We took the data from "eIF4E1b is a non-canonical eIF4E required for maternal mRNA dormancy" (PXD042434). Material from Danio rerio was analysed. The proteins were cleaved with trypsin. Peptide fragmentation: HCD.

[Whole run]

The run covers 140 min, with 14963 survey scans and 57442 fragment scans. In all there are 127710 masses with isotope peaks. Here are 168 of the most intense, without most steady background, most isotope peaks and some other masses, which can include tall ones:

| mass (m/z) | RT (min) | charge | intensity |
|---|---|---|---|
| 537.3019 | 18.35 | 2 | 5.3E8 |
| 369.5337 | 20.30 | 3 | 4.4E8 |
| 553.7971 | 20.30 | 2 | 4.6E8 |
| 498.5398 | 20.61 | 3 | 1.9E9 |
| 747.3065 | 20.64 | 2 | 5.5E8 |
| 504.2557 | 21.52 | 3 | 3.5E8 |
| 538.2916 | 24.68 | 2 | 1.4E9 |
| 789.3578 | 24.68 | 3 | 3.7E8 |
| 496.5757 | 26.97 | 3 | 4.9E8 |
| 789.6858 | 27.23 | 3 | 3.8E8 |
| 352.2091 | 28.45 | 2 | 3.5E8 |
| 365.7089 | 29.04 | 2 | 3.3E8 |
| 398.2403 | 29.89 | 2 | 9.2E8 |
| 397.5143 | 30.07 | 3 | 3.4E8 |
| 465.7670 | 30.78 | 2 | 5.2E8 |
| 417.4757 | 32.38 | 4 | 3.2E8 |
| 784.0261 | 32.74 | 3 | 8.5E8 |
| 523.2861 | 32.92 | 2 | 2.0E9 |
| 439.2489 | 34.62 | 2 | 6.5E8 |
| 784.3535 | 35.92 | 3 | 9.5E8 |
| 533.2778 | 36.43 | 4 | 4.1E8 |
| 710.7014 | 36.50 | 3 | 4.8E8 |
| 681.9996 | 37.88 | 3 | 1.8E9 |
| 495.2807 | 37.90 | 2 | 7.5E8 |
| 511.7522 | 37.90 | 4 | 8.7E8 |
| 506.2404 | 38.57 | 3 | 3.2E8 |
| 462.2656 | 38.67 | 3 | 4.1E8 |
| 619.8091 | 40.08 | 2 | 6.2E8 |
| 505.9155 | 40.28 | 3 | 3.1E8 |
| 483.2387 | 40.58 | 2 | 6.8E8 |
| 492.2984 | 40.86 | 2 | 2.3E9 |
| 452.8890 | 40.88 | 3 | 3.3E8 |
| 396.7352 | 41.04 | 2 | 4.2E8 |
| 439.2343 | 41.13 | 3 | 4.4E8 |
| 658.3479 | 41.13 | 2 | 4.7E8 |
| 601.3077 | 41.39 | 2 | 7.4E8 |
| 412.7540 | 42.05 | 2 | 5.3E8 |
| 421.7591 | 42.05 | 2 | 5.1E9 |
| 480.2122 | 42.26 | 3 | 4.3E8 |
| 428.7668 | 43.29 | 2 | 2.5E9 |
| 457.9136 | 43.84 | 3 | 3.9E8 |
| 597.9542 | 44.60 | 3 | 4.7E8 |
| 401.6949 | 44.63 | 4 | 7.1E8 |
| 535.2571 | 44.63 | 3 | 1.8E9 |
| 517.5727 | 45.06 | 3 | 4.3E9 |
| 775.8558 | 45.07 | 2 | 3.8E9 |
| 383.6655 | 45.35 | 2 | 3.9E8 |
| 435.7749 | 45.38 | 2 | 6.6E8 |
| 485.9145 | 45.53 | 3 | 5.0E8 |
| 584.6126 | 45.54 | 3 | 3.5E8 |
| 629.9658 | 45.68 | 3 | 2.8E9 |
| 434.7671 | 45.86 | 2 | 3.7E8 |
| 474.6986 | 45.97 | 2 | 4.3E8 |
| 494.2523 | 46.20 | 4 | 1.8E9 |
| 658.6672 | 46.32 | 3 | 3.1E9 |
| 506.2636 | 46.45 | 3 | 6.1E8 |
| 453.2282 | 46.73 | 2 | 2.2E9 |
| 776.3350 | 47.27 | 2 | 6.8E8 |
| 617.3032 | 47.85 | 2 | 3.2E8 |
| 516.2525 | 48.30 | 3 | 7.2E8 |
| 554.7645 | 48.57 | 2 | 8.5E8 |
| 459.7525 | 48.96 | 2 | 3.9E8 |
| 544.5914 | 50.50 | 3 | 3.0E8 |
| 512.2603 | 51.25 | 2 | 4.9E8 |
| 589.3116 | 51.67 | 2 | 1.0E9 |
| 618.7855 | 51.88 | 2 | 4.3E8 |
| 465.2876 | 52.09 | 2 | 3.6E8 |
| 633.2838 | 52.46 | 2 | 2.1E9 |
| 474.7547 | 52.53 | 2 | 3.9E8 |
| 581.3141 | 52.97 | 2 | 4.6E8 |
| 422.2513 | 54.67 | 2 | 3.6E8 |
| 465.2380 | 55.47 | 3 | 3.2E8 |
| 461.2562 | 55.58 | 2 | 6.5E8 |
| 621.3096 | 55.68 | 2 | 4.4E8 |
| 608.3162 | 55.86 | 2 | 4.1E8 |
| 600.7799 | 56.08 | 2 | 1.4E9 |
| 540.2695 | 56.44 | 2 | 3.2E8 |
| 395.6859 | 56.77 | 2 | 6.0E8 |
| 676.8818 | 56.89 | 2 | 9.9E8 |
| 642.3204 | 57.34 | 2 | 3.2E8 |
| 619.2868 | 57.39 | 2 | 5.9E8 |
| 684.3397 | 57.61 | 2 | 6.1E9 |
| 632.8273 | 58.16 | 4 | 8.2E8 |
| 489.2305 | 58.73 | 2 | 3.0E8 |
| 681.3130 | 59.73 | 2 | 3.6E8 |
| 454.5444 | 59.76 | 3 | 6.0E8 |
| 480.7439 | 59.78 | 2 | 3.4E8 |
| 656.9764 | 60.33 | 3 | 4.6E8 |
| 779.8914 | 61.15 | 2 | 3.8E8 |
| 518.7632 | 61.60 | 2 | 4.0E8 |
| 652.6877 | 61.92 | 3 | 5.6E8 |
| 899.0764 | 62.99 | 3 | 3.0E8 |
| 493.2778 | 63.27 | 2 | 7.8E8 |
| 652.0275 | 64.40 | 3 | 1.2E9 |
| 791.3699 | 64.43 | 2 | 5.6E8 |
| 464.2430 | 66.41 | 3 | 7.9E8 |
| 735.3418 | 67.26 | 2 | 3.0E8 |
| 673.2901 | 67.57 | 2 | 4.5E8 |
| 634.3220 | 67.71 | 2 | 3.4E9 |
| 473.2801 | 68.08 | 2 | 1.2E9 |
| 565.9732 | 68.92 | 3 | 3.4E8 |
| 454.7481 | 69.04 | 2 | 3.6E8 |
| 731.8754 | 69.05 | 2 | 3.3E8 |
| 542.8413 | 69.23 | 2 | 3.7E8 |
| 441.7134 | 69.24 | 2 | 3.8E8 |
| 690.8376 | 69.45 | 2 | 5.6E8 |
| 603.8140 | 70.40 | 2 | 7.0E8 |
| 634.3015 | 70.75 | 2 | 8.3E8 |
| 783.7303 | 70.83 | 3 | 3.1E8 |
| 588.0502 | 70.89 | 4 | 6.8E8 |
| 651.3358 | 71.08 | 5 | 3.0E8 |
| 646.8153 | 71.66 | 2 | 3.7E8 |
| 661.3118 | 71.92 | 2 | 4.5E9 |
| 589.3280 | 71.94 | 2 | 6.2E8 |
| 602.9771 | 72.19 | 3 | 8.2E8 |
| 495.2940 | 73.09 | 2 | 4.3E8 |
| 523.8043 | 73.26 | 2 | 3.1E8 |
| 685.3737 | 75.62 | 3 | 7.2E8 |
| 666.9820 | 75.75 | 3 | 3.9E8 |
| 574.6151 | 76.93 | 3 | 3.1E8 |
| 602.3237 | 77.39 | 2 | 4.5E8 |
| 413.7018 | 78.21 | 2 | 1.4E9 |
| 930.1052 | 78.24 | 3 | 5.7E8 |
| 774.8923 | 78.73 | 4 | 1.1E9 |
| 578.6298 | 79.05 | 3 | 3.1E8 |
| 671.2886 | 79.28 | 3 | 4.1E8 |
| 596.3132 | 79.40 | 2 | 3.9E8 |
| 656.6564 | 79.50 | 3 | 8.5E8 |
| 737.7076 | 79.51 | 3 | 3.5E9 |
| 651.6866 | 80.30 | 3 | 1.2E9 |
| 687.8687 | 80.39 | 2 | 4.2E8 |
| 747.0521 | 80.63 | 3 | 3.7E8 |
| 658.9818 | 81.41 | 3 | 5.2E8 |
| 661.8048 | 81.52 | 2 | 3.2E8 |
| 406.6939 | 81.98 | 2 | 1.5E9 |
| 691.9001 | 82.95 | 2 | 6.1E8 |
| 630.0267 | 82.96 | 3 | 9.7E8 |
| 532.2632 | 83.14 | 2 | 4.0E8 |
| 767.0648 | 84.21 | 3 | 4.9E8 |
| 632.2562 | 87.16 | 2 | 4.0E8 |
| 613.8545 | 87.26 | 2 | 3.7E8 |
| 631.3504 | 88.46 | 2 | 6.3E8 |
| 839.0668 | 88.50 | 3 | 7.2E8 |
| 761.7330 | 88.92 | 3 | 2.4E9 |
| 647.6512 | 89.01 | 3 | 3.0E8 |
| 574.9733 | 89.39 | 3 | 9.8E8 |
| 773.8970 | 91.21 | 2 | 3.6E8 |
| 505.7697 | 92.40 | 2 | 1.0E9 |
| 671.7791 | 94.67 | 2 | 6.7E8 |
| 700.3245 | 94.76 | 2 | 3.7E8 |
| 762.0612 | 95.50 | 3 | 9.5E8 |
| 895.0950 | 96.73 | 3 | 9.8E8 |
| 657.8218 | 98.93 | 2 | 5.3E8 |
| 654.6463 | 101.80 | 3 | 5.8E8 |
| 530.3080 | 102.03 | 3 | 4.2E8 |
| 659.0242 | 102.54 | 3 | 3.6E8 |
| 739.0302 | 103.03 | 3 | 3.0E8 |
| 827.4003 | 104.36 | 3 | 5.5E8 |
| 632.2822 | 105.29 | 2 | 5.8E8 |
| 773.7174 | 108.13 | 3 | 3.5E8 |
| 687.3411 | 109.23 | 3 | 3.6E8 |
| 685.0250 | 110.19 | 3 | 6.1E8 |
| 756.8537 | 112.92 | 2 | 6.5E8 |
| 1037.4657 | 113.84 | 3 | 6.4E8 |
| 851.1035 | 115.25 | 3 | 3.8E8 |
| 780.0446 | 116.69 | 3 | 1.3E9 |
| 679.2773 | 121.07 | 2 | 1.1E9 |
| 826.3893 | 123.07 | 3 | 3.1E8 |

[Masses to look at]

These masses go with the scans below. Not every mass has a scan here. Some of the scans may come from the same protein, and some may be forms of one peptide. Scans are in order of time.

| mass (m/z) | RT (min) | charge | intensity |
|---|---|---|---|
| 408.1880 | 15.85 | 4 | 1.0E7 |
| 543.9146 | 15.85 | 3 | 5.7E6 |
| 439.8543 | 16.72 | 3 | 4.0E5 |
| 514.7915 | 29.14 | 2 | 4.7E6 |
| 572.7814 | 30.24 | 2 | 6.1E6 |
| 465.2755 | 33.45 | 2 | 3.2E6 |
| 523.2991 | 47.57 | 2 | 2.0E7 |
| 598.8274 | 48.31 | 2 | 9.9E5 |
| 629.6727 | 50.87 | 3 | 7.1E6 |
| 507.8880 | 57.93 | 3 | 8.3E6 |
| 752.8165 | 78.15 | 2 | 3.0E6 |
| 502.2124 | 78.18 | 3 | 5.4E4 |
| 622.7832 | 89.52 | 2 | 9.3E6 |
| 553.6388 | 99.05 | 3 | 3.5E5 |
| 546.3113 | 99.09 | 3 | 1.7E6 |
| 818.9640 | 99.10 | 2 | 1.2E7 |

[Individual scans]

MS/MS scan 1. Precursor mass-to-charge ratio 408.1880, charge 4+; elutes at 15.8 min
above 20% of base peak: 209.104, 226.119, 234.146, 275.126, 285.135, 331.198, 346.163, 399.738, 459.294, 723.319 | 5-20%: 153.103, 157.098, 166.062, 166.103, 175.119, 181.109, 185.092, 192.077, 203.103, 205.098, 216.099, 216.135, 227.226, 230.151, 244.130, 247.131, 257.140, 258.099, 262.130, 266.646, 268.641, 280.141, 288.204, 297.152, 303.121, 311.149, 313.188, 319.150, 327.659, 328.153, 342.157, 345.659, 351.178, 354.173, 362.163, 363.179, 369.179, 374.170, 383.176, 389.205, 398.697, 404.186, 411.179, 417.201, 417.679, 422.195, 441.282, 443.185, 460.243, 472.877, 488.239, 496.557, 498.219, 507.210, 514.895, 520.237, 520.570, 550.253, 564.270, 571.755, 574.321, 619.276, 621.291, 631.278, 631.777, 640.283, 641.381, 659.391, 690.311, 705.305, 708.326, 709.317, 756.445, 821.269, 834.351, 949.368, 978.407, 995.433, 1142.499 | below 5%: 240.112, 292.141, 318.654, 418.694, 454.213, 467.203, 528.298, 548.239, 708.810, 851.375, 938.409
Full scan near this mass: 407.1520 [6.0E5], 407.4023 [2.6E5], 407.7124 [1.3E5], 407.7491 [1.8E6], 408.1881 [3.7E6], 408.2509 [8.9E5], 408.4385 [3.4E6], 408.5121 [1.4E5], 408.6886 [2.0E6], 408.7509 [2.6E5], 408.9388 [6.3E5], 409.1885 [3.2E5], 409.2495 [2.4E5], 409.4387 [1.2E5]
Peptide candidates:
#1 AAAHHFGSQC[+45.9877]DKPSK	0.90
Peaks accounted for: 157.098 [y3-18(2+)]; 166.103 [y3(2+)]; 181.109 [int. AH-28]; 185.092 [int. PS]; 205.098 [int. FG]; 209.104 [int. AH]; 216.099 [int. SQ]; 216.135 [y2-18]; 230.151 [y4(2+)]; 234.146 [y2]; 244.130 [int. DK]; 247.131 [int. HH-28]; 257.140 [int. HF-28]; 275.126 [int. HH]; 280.141 [int. AAH]; 285.135 [int. HF]; 313.188 [y3-18]; 331.198 [y3]; 342.157 [int. HFG]; 346.163 [int. AHH]; 351.178 [b4]; 362.163 [y6(2+)]; 417.201 [int. AAHH]; 417.679 [y7-17(2+)]; 422.195 [int. HHF]; 441.282 [y4-18]; 454.213 [b9(2+)]; 459.294 [y4]; 460.243 [a5]; 472.877 [y12(3+)]; 488.239 [b5]; 496.557 [y13(3+)]; 498.219 [y9(2+)]; 520.237 [y14(3+)]; 520.570 [y14(3+) iso1]; 571.755 [y10(2+)]; 574.321 [y5]; 631.278 [y11-18(2+)]; 631.777 [y11-18(2+) iso1]; 640.283 [y11(2+)]; 705.305 [y6-18]; 708.810 [y12(2+)]; 709.317 [y12(2+) iso1]; 723.319 [y6]; 834.351 [y7-17]; 851.375 [y7]; 938.409 [y8]; 978.407 [y9-17]; 995.433 [y9]; 1142.499 [y10]

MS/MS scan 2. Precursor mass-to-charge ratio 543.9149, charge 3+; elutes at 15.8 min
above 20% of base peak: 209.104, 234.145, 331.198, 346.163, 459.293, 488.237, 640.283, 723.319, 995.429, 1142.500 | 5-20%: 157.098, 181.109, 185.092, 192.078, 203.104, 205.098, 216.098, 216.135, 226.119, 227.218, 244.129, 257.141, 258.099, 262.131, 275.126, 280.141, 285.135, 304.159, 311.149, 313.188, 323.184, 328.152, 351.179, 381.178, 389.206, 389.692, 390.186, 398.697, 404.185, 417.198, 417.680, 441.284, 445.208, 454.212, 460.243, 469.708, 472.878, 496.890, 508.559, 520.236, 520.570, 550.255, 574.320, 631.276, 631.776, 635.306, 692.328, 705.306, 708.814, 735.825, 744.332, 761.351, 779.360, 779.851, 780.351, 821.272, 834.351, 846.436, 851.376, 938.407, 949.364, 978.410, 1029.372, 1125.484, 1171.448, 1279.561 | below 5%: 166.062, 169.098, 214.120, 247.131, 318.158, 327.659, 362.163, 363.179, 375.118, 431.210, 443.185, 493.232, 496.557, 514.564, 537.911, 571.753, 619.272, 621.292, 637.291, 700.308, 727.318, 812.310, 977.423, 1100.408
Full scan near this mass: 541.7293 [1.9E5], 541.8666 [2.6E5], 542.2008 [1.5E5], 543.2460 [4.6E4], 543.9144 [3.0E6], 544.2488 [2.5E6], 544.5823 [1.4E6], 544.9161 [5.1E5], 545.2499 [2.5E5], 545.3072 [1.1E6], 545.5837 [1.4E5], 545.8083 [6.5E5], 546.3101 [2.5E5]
The same neutral mass as scan 1, at another charge and at about the same time. Shared peaks include scan 1's y9, y10, y10(2+), y11(2+), y12(2+), y12(3+), y13(3+) and y14(3+).
Peptide candidates:
#1 AAAHHFGSQC[+45.9877]DKPSK	0.90
Peaks accounted for: 157.098 [y3-18(2+)]; 181.109 [int. AH-28]; 185.092 [int. PS]; 205.098 [int. FG]; 209.104 [int. AH]; 214.120 [b3]; 216.098 [int. SQ]; 216.135 [y2-18]; 234.145 [y2]; 244.129 [int. DK]; 247.131 [int. HH-28]; 257.141 [int. HF-28]; 275.126 [int. HH]; 280.141 [int. AAH]; 285.135 [int. HF]; 313.188 [y3-18]; 318.158 [b6(2+)]; 323.184 [a4]; 331.198 [y3]; 346.163 [int. AHH]; 351.179 [b4]; 362.163 [y6(2+)]; 381.178 [b8-18(2+)]; 390.186 [b8(2+)]; 417.198 [int. AAHH]; 417.680 [y7-17(2+)]; 441.284 [y4-18]; 445.208 [b9-18(2+)]; 454.212 [b9(2+)]; 459.293 [y4]; 460.243 [a5]; 469.708 [y8(2+)]; 472.878 [y12(3+)]; 488.237 [b5]; 493.232 [int. AHHF]; 496.557 [y13(3+)]; 496.890 [y13(3+) iso1]; 520.236 [y14(3+)]; 520.570 [y14(3+) iso1]; 537.911 [p-18(3+)]; 571.753 [y10(2+)]; 574.320 [y5]; 631.276 [y11-18(2+)]; 631.776 [y11-17(2+)]; 635.306 [b6]; 640.283 [y11(2+)]; 692.328 [b7]; 705.306 [y6-18]; 708.814 [y12(2+)]; 723.319 [y6]; 735.825 [y13-17(2+)]; 744.332 [y13(2+)]; 761.351 [b8-18]; 779.360 [b8]; 779.851 [y14(2+)]; 780.351 [y14(2+) iso1]; 834.351 [y7-17]; 851.376 [y7]; 938.407 [y8]; 977.423 [y9-18]; 978.410 [y9-17]; 995.429 [y9]; 1142.500 [y10]; 1171.448 [b11]; 1279.561 [y11]

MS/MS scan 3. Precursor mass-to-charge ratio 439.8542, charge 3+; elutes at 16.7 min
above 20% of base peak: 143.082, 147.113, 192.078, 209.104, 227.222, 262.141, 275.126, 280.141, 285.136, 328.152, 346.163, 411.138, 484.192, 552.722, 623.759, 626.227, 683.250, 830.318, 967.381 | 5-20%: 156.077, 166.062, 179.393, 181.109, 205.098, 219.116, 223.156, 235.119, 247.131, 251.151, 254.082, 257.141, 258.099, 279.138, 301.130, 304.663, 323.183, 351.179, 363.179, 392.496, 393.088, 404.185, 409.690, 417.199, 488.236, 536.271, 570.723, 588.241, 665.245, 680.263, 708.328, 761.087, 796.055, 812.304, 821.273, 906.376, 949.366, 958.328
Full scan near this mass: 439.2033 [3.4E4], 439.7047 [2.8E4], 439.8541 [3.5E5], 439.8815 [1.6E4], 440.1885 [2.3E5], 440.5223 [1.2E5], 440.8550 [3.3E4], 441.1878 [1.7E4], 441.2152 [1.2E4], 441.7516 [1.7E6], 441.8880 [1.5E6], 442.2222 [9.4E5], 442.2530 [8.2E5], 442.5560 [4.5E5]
Compared with scan 2, this peptide measures about 312.18 Da lighter. The peaks in common include scan 2's b4 and b5. Shifted by that mass: that scan's y4 to 147.113 (y1 here), y5 to 262.141 (y2 here), y6 to 411.138 (y3 here), y8 to 626.227 (y5 here), y9 to 683.250 (y6 here).
Peptide candidates:
#1 AAAHHFGSQC[+45.9877]DK	0.90
Peaks accounted for: 143.082 [b2]; 147.113 [y1]; 181.109 [int. AH-28]; 205.098 [int. FG]; 209.104 [int. AH]; 247.131 [int. HH-28]; 257.141 [int. HF-28]; 262.141 [y2]; 275.126 [int. HH]; 280.141 [int. AAH]; 285.136 [int. HF]; 323.183 [a4]; 346.163 [int. AHH]; 351.179 [b4]; 392.496 [y10(3+)]; 393.088 [int. QC[+45.9877]D]; 411.138 [y3]; 417.199 [int. AAHH]; 484.192 [y8(2+)]; 488.236 [b5]; 552.722 [y9(2+)]; 588.241 [y10(2+)]; 623.759 [y11(2+)]; 626.227 [y5]; 665.245 [y6-18]; 683.250 [y6]; 812.304 [y7-18]; 830.318 [y7]; 949.366 [y8-18]; 967.381 [y8]

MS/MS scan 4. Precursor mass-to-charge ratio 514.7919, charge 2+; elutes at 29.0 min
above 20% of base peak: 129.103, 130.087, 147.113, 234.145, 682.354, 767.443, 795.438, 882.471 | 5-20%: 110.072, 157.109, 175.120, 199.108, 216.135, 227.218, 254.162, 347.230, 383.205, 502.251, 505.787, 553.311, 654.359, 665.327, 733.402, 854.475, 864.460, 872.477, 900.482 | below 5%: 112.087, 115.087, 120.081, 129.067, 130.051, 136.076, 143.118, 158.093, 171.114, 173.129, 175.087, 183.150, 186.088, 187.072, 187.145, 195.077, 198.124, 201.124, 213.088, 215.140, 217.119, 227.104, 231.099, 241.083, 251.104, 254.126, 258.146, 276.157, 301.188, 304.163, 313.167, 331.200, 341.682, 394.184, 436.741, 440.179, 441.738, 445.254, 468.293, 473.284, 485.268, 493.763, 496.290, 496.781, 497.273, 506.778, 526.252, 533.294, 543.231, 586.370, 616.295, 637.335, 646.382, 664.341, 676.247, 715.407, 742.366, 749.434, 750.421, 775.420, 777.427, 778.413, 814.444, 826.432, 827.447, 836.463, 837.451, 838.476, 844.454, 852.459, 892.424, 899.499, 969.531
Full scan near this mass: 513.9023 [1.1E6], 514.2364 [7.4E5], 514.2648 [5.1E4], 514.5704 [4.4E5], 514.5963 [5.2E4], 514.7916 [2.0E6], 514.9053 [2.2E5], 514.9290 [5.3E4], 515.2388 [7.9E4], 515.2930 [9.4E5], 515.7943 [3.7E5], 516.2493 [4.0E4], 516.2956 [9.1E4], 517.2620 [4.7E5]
Peptide candidates:
#1 RPELGELSK	0.99
Peaks accounted for: 112.087 [imm(R-17)]; 129.103 [y1-18]; 130.087 [y1-17]; 143.118 [int. LG-28]; 147.113 [y1]; 171.114 [int. LG]; 173.129 [int. LS-28]; 187.072 [int. GE]; 199.108 [int. PE-28]; 201.124 [int. LS]; 216.135 [y2-18]; 217.119 [y2-17]; 227.104 [int. PE]; 234.145 [y2]; 254.162 [b2]; 258.146 [y5-18(2+)]; 341.682 [b6(2+)]; 347.230 [y3]; 383.205 [b3]; 436.741 [y8(2+)]; 441.738 [b8(2+)]; 468.293 [a4]; 496.290 [b4]; 505.787 [p-18(2+)]; 526.252 [int. PELGE]; 533.294 [y5]; 553.311 [b5]; 646.382 [y6]; 654.359 [a6]; 664.341 [b6-18]; 665.327 [b6-17]; 682.354 [b6]; 767.443 [a7]; 775.420 [y7]; 777.427 [b7-18]; 778.413 [b7-17]; 795.438 [b7]; 854.475 [a8]; 864.460 [b8-18]; 872.477 [y8]; 882.471 [b8]

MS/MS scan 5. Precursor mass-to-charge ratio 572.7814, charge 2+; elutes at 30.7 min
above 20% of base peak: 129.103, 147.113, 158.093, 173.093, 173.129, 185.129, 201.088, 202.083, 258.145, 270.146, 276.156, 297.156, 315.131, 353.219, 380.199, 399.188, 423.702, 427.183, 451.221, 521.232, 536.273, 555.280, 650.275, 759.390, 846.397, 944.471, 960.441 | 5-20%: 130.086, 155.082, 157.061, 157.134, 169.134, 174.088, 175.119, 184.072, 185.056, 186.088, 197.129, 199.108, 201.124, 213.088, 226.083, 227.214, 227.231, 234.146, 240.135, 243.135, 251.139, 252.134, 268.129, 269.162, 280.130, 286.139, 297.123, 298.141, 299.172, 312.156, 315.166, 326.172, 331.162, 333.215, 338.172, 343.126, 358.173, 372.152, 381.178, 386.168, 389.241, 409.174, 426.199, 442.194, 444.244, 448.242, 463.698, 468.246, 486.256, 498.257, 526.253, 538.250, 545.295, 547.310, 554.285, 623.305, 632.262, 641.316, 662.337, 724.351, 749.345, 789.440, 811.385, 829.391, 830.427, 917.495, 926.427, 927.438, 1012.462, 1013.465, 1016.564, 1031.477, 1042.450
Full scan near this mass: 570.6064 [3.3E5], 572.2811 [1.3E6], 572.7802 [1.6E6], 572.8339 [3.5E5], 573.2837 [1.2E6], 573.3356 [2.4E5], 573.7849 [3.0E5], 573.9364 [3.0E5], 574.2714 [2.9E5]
Peptide candidates:
#1 AENAPDVDVSK	0.99
Peaks accounted for: 129.103 [y1-18]; 130.086 [y1-17]; 147.113 [y1]; 173.093 [a2]; 201.088 [b2]; 234.146 [y2]; 297.123 [b3-18]; 312.156 [int. PDV]; 315.131 [b3]; 333.215 [y3]; 358.173 [a4]; 380.199 [y7(2+)]; 386.168 [b4]; 427.183 [int. PDVD]; 448.242 [y4]; 526.253 [int. PDVDV]; 547.310 [y5]; 662.337 [y6]; 759.390 [y7]; 830.427 [y8]; 927.438 [y9-17]; 944.471 [y9]

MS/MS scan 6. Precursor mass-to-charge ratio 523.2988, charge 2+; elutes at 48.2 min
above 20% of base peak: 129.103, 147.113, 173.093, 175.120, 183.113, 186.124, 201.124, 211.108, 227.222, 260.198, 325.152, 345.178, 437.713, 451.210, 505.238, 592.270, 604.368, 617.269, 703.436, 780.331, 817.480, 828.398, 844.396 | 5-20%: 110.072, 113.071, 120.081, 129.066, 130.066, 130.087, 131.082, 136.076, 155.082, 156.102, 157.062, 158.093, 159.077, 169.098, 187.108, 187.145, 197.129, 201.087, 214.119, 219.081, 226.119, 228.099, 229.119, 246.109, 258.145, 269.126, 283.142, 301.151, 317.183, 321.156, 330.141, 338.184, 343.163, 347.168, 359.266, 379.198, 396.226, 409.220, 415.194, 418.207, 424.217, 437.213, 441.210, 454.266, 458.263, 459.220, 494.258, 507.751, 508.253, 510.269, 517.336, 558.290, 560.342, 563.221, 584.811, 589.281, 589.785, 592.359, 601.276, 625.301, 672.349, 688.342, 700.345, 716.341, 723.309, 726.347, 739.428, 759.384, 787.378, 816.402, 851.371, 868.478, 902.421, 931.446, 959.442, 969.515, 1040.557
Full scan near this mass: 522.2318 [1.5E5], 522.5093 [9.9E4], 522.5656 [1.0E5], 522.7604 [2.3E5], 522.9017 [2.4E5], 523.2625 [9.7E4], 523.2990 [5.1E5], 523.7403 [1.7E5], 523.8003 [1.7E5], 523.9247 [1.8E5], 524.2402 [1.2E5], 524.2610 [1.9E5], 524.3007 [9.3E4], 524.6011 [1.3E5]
Peptide candidates:
#1 EVNVSSAVLK	0.99
Peaks accounted for: 129.103 [y1-18]; 130.087 [y1-17]; 147.113 [y1]; 201.124 [a2]; 211.108 [b2-18]; 228.099 [int. SSA-18]; 229.119 [b2]; 246.109 [int. SSA]; 258.145 [int. SAV]; 260.198 [y2]; 283.142 [int. NVS-18]; 301.151 [int. NVS]; 325.152 [b3-18]; 343.163 [b3]; 345.178 [int. VSSA]; 359.266 [y3]; 424.217 [b4-18]; 517.336 [y5]; 604.368 [y6]; 703.436 [y7]; 817.480 [y8]

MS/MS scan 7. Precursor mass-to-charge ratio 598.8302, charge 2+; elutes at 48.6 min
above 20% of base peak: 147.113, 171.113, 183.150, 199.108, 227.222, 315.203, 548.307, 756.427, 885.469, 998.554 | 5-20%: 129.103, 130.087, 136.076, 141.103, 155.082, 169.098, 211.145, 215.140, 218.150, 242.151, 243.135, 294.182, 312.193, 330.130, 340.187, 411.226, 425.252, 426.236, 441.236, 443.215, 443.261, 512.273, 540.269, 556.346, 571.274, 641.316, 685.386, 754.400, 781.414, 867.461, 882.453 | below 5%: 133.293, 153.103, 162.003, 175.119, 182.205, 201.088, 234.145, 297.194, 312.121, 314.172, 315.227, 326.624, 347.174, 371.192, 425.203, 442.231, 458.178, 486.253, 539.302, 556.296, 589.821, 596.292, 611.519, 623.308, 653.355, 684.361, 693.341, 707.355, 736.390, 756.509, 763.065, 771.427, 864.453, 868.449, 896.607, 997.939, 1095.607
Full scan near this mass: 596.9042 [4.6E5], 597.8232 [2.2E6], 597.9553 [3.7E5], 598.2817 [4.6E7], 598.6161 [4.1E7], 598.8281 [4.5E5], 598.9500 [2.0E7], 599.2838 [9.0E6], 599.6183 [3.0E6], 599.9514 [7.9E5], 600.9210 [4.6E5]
Peptide candidates:
#1 TPIEAELQPAK	0.99
Peaks accounted for: 129.103 [y1-18]; 130.087 [y1-17]; 141.103 [int. PA-28]; 147.113 [y1]; 169.098 [int. PA]; 171.113 [a2]; 183.150 [int. PI-28]; 199.108 [b2]; 201.088 [int. EA]; 211.145 [int. PI]; 215.140 [int. IE-28]; 218.150 [y2]; 242.151 [int. LQ]; 243.135 [int. IE]; 294.182 [b3-18]; 297.194 [y3-18]; 312.121 [int. EAE-18]; 312.193 [b3]; 314.172 [int. IEA]; 315.203 [y3]; 330.130 [int. EAE]; 340.187 [int. PIE]; 371.192 [int. ELQ]; 411.226 [int. PIEA]; 425.252 [y4-18]; 426.236 [y4-17]; 441.236 [b4]; 442.231 [int. AELQ]; 443.215 [int. IEAE]; 443.261 [y4]; 512.273 [b5]; 539.302 [y10-18(2+)]; 540.269 [int. PIEAE]; 548.307 [y10(2+)]; 556.346 [y5]; 589.821 [p-18(2+)]; 623.308 [b6-18]; 641.316 [b6]; 653.355 [int. PIEAEL]; 685.386 [y6]; 736.390 [b7-18]; 754.400 [b7]; 756.427 [y7]; 864.453 [b8-18]; 867.461 [y8-18]; 868.449 [y8-17]; 882.453 [b8]; 885.469 [y8]; 998.554 [y9]; 1095.607 [y10]

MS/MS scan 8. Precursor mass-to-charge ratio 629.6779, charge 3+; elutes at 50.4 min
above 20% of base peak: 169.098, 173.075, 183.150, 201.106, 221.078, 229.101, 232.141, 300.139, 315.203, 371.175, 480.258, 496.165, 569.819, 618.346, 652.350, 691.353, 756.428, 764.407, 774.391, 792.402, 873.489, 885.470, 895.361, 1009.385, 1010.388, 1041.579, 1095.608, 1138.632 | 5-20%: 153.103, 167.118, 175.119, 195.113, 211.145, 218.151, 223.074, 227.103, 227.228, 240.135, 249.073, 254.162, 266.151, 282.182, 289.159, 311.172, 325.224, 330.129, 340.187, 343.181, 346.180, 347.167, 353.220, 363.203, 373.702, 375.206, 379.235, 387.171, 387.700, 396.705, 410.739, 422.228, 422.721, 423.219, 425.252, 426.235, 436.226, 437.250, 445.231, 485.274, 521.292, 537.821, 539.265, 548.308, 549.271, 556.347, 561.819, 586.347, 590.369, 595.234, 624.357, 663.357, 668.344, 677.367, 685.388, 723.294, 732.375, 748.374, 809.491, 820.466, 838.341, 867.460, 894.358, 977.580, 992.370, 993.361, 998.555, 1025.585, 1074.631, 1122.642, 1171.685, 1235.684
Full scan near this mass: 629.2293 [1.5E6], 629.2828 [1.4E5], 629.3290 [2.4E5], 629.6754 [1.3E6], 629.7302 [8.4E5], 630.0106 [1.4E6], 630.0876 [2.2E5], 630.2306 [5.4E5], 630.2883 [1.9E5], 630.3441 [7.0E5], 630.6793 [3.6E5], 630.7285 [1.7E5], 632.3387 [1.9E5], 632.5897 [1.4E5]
Compared with scan 7, the neutral mass is about 690.37 Da heavier. The peaks in common include scan 7's y3, y5, y6, y7, y8, y9, y10 and y10(2+).
Peptide candidates:
#1 PRPEPNTPIEAELQPAK	0.90
Peaks accounted for: 218.151 [y2]; 254.162 [b2]; 289.159 [b5(2+)]; 315.203 [y3]; 330.129 [int. EAE]; 340.187 [int. PIE]; 346.180 [b6(2+)]; 387.700 [b7-18(2+)]; 396.705 [b7(2+)]; 425.252 [y4-18]; 426.235 [y4-17]; 436.226 [b8-18(2+)]; 445.231 [b8(2+)]; 480.258 [b4]; 548.308 [y10(2+)]; 556.347 [y5]; 663.357 [a6]; 685.388 [y6]; 691.353 [b6]; 756.428 [y7]; 764.407 [a7]; 774.391 [b7-18]; 792.402 [b7]; 867.460 [y8-18]; 885.470 [y8]; 998.555 [y9]; 1095.608 [y10]

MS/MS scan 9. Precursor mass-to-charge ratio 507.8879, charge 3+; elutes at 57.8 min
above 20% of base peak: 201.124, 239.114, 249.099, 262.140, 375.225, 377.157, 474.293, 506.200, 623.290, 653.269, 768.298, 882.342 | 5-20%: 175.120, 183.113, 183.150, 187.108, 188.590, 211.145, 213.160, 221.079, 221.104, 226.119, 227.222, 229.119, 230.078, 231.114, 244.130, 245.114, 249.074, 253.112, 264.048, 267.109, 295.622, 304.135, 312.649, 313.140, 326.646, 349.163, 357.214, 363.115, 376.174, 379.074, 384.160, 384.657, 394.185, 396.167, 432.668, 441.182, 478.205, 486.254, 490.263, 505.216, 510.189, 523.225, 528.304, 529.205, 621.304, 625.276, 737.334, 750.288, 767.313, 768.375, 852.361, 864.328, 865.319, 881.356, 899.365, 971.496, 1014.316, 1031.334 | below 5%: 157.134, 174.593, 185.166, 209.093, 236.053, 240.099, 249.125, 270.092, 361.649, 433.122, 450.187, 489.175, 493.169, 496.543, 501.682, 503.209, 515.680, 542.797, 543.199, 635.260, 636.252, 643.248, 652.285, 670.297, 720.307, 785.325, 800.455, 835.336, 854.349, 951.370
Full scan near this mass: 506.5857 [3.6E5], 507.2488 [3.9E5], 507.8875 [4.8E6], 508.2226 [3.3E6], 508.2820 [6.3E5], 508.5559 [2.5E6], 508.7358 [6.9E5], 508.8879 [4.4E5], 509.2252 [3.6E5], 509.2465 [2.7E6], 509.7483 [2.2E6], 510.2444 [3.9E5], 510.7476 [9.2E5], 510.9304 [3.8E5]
Peptide candidates:
#1 QQHEFDNC[+45.9877]VLDK	0.90
Peaks accounted for: 185.166 [int. VL-28]; 188.590 [b3-18(2+)]; 201.124 [int. LD-28]; 213.160 [int. VL]; 221.079 [int. C[+45.9877]V-28]; 229.119 [int. LD]; 230.078 [int. DN]; 236.053 [int. NC[+45.9877]-28]; 239.114 [b2-18]; 240.099 [b2-17]; 244.130 [y2-18]; 245.114 [y2-17]; 249.074 [int. C[+45.9877]V]; 249.099 [int. HE-18]; 253.112 [b4-18(2+)]; 262.140 [y2]; 264.048 [int. NC[+45.9877]]; 267.109 [int. HE]; 326.646 [b5-18(2+)]; 357.214 [y3-18]; 363.115 [int. NC[+45.9877]V]; 375.225 [y3]; 376.174 [b3-18]; 377.157 [b3-17]; 379.074 [int. DNC[+45.9877]]; 384.160 [b6-18(2+)]; 394.185 [b3]; 441.182 [b7-18(2+)]; 450.187 [b7(2+)]; 474.293 [y4]; 505.216 [b4-18]; 506.200 [b4-17]; 515.680 [b8-18(2+)]; 523.225 [b4]; 529.205 [int. HEFD]; 623.290 [y5]; 652.285 [b5-18]; 653.269 [b5-17]; 670.297 [b5]; 720.307 [y6-17]; 737.334 [y6]; 767.313 [b6-18]; 768.298 [b6-17]; 785.325 [b6]; 835.336 [y7-17]; 852.361 [y7]; 881.356 [b7-18]; 882.342 [b7-17]; 899.365 [b7]; 1031.334 [b8-17]

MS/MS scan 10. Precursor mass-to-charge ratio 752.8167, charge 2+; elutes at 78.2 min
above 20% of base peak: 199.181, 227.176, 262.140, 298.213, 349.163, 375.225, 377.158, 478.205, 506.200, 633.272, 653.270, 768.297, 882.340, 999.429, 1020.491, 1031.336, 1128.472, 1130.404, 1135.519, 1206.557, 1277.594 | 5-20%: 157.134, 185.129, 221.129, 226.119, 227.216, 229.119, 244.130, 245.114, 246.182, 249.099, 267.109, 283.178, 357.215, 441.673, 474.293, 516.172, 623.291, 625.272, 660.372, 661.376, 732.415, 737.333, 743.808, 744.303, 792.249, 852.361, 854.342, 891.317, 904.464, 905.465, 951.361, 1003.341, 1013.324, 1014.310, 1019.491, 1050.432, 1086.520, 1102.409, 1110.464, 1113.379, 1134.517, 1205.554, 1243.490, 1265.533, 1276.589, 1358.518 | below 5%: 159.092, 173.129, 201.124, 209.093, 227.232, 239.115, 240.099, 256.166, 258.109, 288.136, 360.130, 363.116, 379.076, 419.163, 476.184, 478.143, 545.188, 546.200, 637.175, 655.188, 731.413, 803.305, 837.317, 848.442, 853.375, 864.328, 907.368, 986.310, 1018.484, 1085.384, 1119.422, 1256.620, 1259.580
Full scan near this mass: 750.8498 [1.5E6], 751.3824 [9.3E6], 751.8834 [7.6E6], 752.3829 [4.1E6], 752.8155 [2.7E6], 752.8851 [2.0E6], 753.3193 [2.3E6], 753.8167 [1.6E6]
Relative to scan 9, the neutral mass is about 17.02 Da lighter. Shared peaks include that scan's y2, y3, y4, y5, y6 and y7. Shifted by that mass: that scan's b3 to 377.158, b4 to 506.200, b5 to 653.270, b6 to 768.297, b7 to 882.340.
Peptide candidates:
#1 [-17.0265]-QQHEFDNC[+45.9877]VLDK	0.90
Peaks accounted for: 201.124 [int. LD-28]; 229.119 [int. LD]; 239.115 [int. HE-28]; 240.099 [b2]; 244.130 [y2-18]; 245.114 [y2-17]; 249.099 [int. HE-18]; 262.140 [y2]; 267.109 [int. HE]; 349.163 [a3]; 357.215 [y3-18]; 360.130 [b3-17]; 363.116 [int. NC[+45.9877]V]; 375.225 [y3]; 377.158 [b3]; 379.076 [int. DNC[+45.9877]]; 441.673 [b7(2+)]; 474.293 [y4]; 478.143 [int. DNC[+45.9877]V]; 478.205 [a4]; 506.200 [b4]; 516.172 [b8(2+)]; 623.291 [y5]; 625.272 [a5]; 633.272 [y10(2+)]; 653.270 [b5]; 737.333 [y6]; 743.808 [p-18(2+)]; 744.303 [p-17(2+)]; 768.297 [b6]; 852.361 [y7]; 854.342 [a7]; 864.328 [b7-18]; 882.340 [b7]; 999.429 [y8]; 1003.341 [a8]; 1013.324 [b8-18]; 1014.310 [b8-17]; 1031.336 [b8]; 1102.409 [a9]; 1110.464 [y9-18]; 1113.379 [b9-17]; 1128.472 [y9]; 1130.404 [b9]; 1243.490 [b10]; 1265.533 [y10]; 1358.518 [b11]

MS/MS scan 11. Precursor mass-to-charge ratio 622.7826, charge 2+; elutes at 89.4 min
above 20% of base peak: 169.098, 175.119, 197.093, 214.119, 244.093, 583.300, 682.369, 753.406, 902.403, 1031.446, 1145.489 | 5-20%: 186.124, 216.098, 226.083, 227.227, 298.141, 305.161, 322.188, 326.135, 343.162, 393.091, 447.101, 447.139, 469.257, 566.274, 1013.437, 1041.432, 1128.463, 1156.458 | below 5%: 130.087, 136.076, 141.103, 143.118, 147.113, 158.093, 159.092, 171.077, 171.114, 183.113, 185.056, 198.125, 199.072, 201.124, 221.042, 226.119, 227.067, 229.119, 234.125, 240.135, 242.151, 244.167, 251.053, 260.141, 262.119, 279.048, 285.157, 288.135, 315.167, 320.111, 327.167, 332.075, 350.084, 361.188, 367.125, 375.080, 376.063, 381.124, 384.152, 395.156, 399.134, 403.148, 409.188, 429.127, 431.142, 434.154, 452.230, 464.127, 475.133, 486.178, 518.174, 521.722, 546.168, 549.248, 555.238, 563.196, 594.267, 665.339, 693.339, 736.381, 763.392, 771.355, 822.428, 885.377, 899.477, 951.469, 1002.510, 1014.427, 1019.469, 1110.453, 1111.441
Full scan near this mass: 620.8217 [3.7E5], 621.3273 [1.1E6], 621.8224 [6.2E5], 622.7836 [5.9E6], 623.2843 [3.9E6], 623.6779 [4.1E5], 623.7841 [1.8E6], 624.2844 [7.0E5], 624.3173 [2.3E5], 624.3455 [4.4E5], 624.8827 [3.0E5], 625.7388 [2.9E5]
Peptide candidates:
#1 VNEC[+45.9877]AVNFFR	0.90
Peaks accounted for: 143.118 [int. AV-28]; 158.093 [y1-17]; 171.114 [int. AV]; 175.119 [y1]; 186.124 [a2]; 197.093 [b2-17]; 214.119 [b2]; 216.098 [int. NE-28]; 221.042 [int. C[+45.9877]A]; 226.083 [int. NE-18]; 234.125 [int. NF-28]; 244.093 [int. NE]; 251.053 [int. EC[+45.9877]-28]; 262.119 [int. NF]; 279.048 [int. EC[+45.9877]]; 285.157 [int. AVN]; 305.161 [y2-17]; 315.167 [a3]; 320.111 [int. C[+45.9877]AV]; 322.188 [y2]; 326.135 [b3-17]; 332.075 [int. EC[+45.9877]A-18]; 343.162 [b3]; 350.084 [int. EC[+45.9877]A]; 361.188 [int. VNF]; 375.080 [int. NEC[+45.9877]-18]; 393.091 [int. NEC[+45.9877]]; 409.188 [int. NFF]; 434.154 [int. C[+45.9877]AVN]; 452.230 [y3-17]; 464.127 [int. NEC[+45.9877]A]; 469.257 [y3]; 475.133 [b4-17]; 546.168 [b5-17]; 563.196 [b5]; 566.274 [y4-17]; 583.300 [y4]; 665.339 [y5-17]; 682.369 [y5]; 736.381 [y6-17]; 753.406 [y6]; 885.377 [y7-17]; 902.403 [y7]; 1013.437 [y8-18]; 1014.427 [y8-17]; 1031.446 [y8]; 1128.463 [y9-17]; 1145.489 [y9]

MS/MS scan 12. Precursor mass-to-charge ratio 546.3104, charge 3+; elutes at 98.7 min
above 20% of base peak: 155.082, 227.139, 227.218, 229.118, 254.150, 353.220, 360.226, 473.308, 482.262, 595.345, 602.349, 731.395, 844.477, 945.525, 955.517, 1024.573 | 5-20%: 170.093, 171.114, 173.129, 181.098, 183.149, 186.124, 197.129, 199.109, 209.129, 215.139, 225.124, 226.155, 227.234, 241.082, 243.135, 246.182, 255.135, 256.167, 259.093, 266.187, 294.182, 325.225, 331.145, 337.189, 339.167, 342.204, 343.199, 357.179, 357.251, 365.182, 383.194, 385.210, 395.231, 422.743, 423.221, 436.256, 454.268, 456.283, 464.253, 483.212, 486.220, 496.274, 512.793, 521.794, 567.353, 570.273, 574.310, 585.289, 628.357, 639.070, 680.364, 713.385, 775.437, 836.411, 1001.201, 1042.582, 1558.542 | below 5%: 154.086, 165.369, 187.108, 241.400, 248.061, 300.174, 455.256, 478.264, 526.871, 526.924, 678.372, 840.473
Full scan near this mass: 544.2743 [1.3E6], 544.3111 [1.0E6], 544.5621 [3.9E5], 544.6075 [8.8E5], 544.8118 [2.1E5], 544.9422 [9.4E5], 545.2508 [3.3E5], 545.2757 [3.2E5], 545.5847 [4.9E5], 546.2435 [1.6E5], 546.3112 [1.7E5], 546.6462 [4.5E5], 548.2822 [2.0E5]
Peptide candidates:
#1 PGVVEIPTLEELNVK	0.99
Peaks accounted for: 155.082 [b2]; 171.114 [int. PT-28]; 181.098 [int. PT-18]; 197.129 [int. TL-18]; 199.109 [int. PT]; 215.139 [int. TL]; 225.124 [int. EI-18]; 226.155 [a3]; 229.118 [int. VE]; 241.082 [int. EE-18]; 243.135 [int. EI]; 246.182 [y2]; 254.150 [b3]; 256.167 [int. GVV]; 259.093 [int. EE]; 325.225 [a4]; 339.167 [int. ELN-18]; 342.204 [int. VEI]; 343.199 [y3-17]; 353.220 [b4]; 357.179 [int. ELN]; 360.226 [y3]; 385.210 [int. GVVE]; 422.743 [y7(2+)]; 454.268 [a5]; 456.283 [y4-17]; 464.253 [b5-18]; 473.308 [y4]; 482.262 [b5]; 486.220 [int. EELN]; 512.793 [y9-18(2+)]; 521.794 [y9(2+)]; 567.353 [a6]; 595.345 [b6]; 602.349 [y5]; 713.385 [y6-18]; 731.395 [y6]; 775.437 [b8-18]; 844.477 [y7]; 945.525 [y8]; 1024.573 [y9-18]; 1042.582 [y9]

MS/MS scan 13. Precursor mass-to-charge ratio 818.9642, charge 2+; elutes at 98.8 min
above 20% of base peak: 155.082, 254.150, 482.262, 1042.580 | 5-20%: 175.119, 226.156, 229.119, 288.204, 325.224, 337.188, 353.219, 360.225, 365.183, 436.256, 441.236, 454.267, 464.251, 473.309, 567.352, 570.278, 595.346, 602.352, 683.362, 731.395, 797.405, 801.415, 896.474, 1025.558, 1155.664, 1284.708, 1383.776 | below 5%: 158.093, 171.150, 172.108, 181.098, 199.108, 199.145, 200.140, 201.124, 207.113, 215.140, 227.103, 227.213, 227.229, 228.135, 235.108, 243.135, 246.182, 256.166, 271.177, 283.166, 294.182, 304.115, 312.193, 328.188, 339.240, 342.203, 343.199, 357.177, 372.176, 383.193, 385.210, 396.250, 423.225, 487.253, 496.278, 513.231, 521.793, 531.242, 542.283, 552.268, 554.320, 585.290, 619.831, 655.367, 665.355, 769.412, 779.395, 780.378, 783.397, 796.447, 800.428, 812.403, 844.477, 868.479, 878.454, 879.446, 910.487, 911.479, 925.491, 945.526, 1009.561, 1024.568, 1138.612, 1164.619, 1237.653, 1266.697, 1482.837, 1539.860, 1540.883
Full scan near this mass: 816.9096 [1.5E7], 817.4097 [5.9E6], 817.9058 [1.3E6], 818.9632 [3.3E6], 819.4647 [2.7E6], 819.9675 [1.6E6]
The same neutral mass as scan 12, at another charge and at about the same time. Recurring here: that scan's y3, y4, y5, y6, y7, y8, y9 and y9(2+).
Peptide candidates:
#1 PGVVEIPTLEELNVK	0.99
Peaks accounted for: 155.082 [b2]; 171.150 [int. VV-28]; 181.098 [int. PT-18]; 199.108 [int. PT]; 199.145 [int. VV]; 200.140 [int. LN-28]; 201.124 [int. VE-28]; 215.140 [int. TL]; 226.156 [a3]; 228.135 [int. LN]; 229.119 [int. VE]; 243.135 [int. EI]; 246.182 [y2]; 254.150 [b3]; 256.166 [int. GVV]; 294.182 [int. IPT-18]; 312.193 [int. IPT]; 325.224 [a4]; 328.188 [int. VVE]; 342.203 [int. VEI]; 343.199 [y3-17]; 353.219 [b4]; 357.177 [int. ELN]; 360.225 [y3]; 372.176 [int. LEE]; 385.210 [int. GVVE]; 441.236 [int. EIPT]; 454.267 [a5]; 464.251 [b5-18]; 473.309 [y4]; 482.262 [b5]; 521.793 [y9(2+)]; 567.352 [a6]; 570.278 [int. PTLEE]; 595.346 [b6]; 602.352 [y5]; 683.362 [int. PTLEEL]; 731.395 [y6]; 844.477 [y7]; 945.526 [y8]; 1024.568 [y9-18]; 1025.558 [y9-17]; 1042.580 [y9]; 1155.664 [y10]; 1164.619 [b11]; 1266.697 [y11-18]; 1284.708 [y11]; 1383.776 [y12]; 1482.837 [y13]; 1539.860 [y14]

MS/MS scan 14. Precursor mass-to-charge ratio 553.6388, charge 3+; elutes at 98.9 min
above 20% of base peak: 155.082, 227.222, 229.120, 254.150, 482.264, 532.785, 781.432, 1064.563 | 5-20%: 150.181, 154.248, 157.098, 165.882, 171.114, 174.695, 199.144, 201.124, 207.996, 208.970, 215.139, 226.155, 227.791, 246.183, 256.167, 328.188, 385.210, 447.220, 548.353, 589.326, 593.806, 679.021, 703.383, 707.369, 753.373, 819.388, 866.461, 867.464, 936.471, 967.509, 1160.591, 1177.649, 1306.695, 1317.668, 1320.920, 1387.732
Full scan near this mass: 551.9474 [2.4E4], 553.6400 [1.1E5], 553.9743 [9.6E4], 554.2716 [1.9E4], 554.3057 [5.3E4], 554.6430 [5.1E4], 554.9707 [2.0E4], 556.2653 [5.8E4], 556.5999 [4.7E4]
Compared with scan 13, the neutral mass is about 21.98 Da heavier. The peaks in common include that scan's b2, b3, b5 and y2. Moved by the same mass, divided by the ion's charge: scan 13's y6 to 753.373, y7 to 866.461, y8 to 967.509, y9 to 1064.563, y9(2+) to 532.785.
Peptide candidates:
#1 PGVVEIPTLEELNVK plus a sodium ion in place of a proton (+21.982 Da), site not determined	0.90
Peaks accounted for: 155.082 [b2]; 157.098 [int. GV]; 199.144 [int. VV]; 201.124 [int. VE-28]; 215.139 [int. TL]; 226.155 [a3]; 229.120 [int. VE]; 246.183 [y2]; 254.150 [b3]; 256.167 [int. GVV]; 328.188 [int. VVE]; 385.210 [int. GVVE]; 482.264 [b5]; 532.785 [y9(2+)]; 589.326 [y10(2+)]; 703.383 [y12(2+)]; 753.373 [y6]; 781.432 [y14(2+)]; 866.461 [y7]; 867.464 [y7 iso1]; 967.509 [y8]; 1064.563 [y9]; 1177.649 [y10]; 1306.695 [y11]; 1387.732 [y12-18]

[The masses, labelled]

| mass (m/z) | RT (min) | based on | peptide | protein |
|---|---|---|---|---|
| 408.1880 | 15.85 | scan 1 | AAAHHFGSQC[+45.9877]DKPSK | ndufa8 |
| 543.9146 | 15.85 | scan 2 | AAAHHFGSQC[+45.9877]DKPSK | ndufa8 |
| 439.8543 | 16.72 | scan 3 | AAAHHFGSQC[+45.9877]DK | ndufa8 |
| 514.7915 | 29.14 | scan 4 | RPELGELSK | ndufa8 |
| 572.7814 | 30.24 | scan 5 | AENAPDVDVSK | gars1 |
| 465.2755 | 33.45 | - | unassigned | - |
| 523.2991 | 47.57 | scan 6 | EVNVSSAVLK | ndufa8 |
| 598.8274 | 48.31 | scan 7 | TPIEAELQPAK | ndufa8 |
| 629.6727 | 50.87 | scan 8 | PRPEPNTPIEAELQPAK | ndufa8 |
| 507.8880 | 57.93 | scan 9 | QQHEFDNC[+45.9877]VLDK | ndufa8 |
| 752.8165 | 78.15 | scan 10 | [-17.0265]-QQHEFDNC[+45.9877]VLDK | ndufa8 |
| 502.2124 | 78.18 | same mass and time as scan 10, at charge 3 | [-17.0265]-QQHEFDNC[+45.9877]VLDK | ndufa8 |
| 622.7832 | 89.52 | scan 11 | VNEC[+45.9877]AVNFFR | ndufa8 |
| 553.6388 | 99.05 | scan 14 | PGVVEIPTLEELNVK with a sodium ion in place of a proton (+21.982 Da); the site is not settled | ndufa8 |
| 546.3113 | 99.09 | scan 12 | PGVVEIPTLEELNVK | ndufa8 |
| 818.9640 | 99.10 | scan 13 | PGVVEIPTLEELNVK | ndufa8 |

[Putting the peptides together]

- Scans 1, 2, 3, 4, 6, 7, 8, 9, 10, 11, 12, 13 and 14: 9 peptides of NADH dehydrogenase [ubiquinone] 1 alpha subcomplex subunit 8 (ndufa8, Q6PC22). These scans cover residues 2-41, 63-72, 103-114, 119-127 and 146-162 of its 172 residues.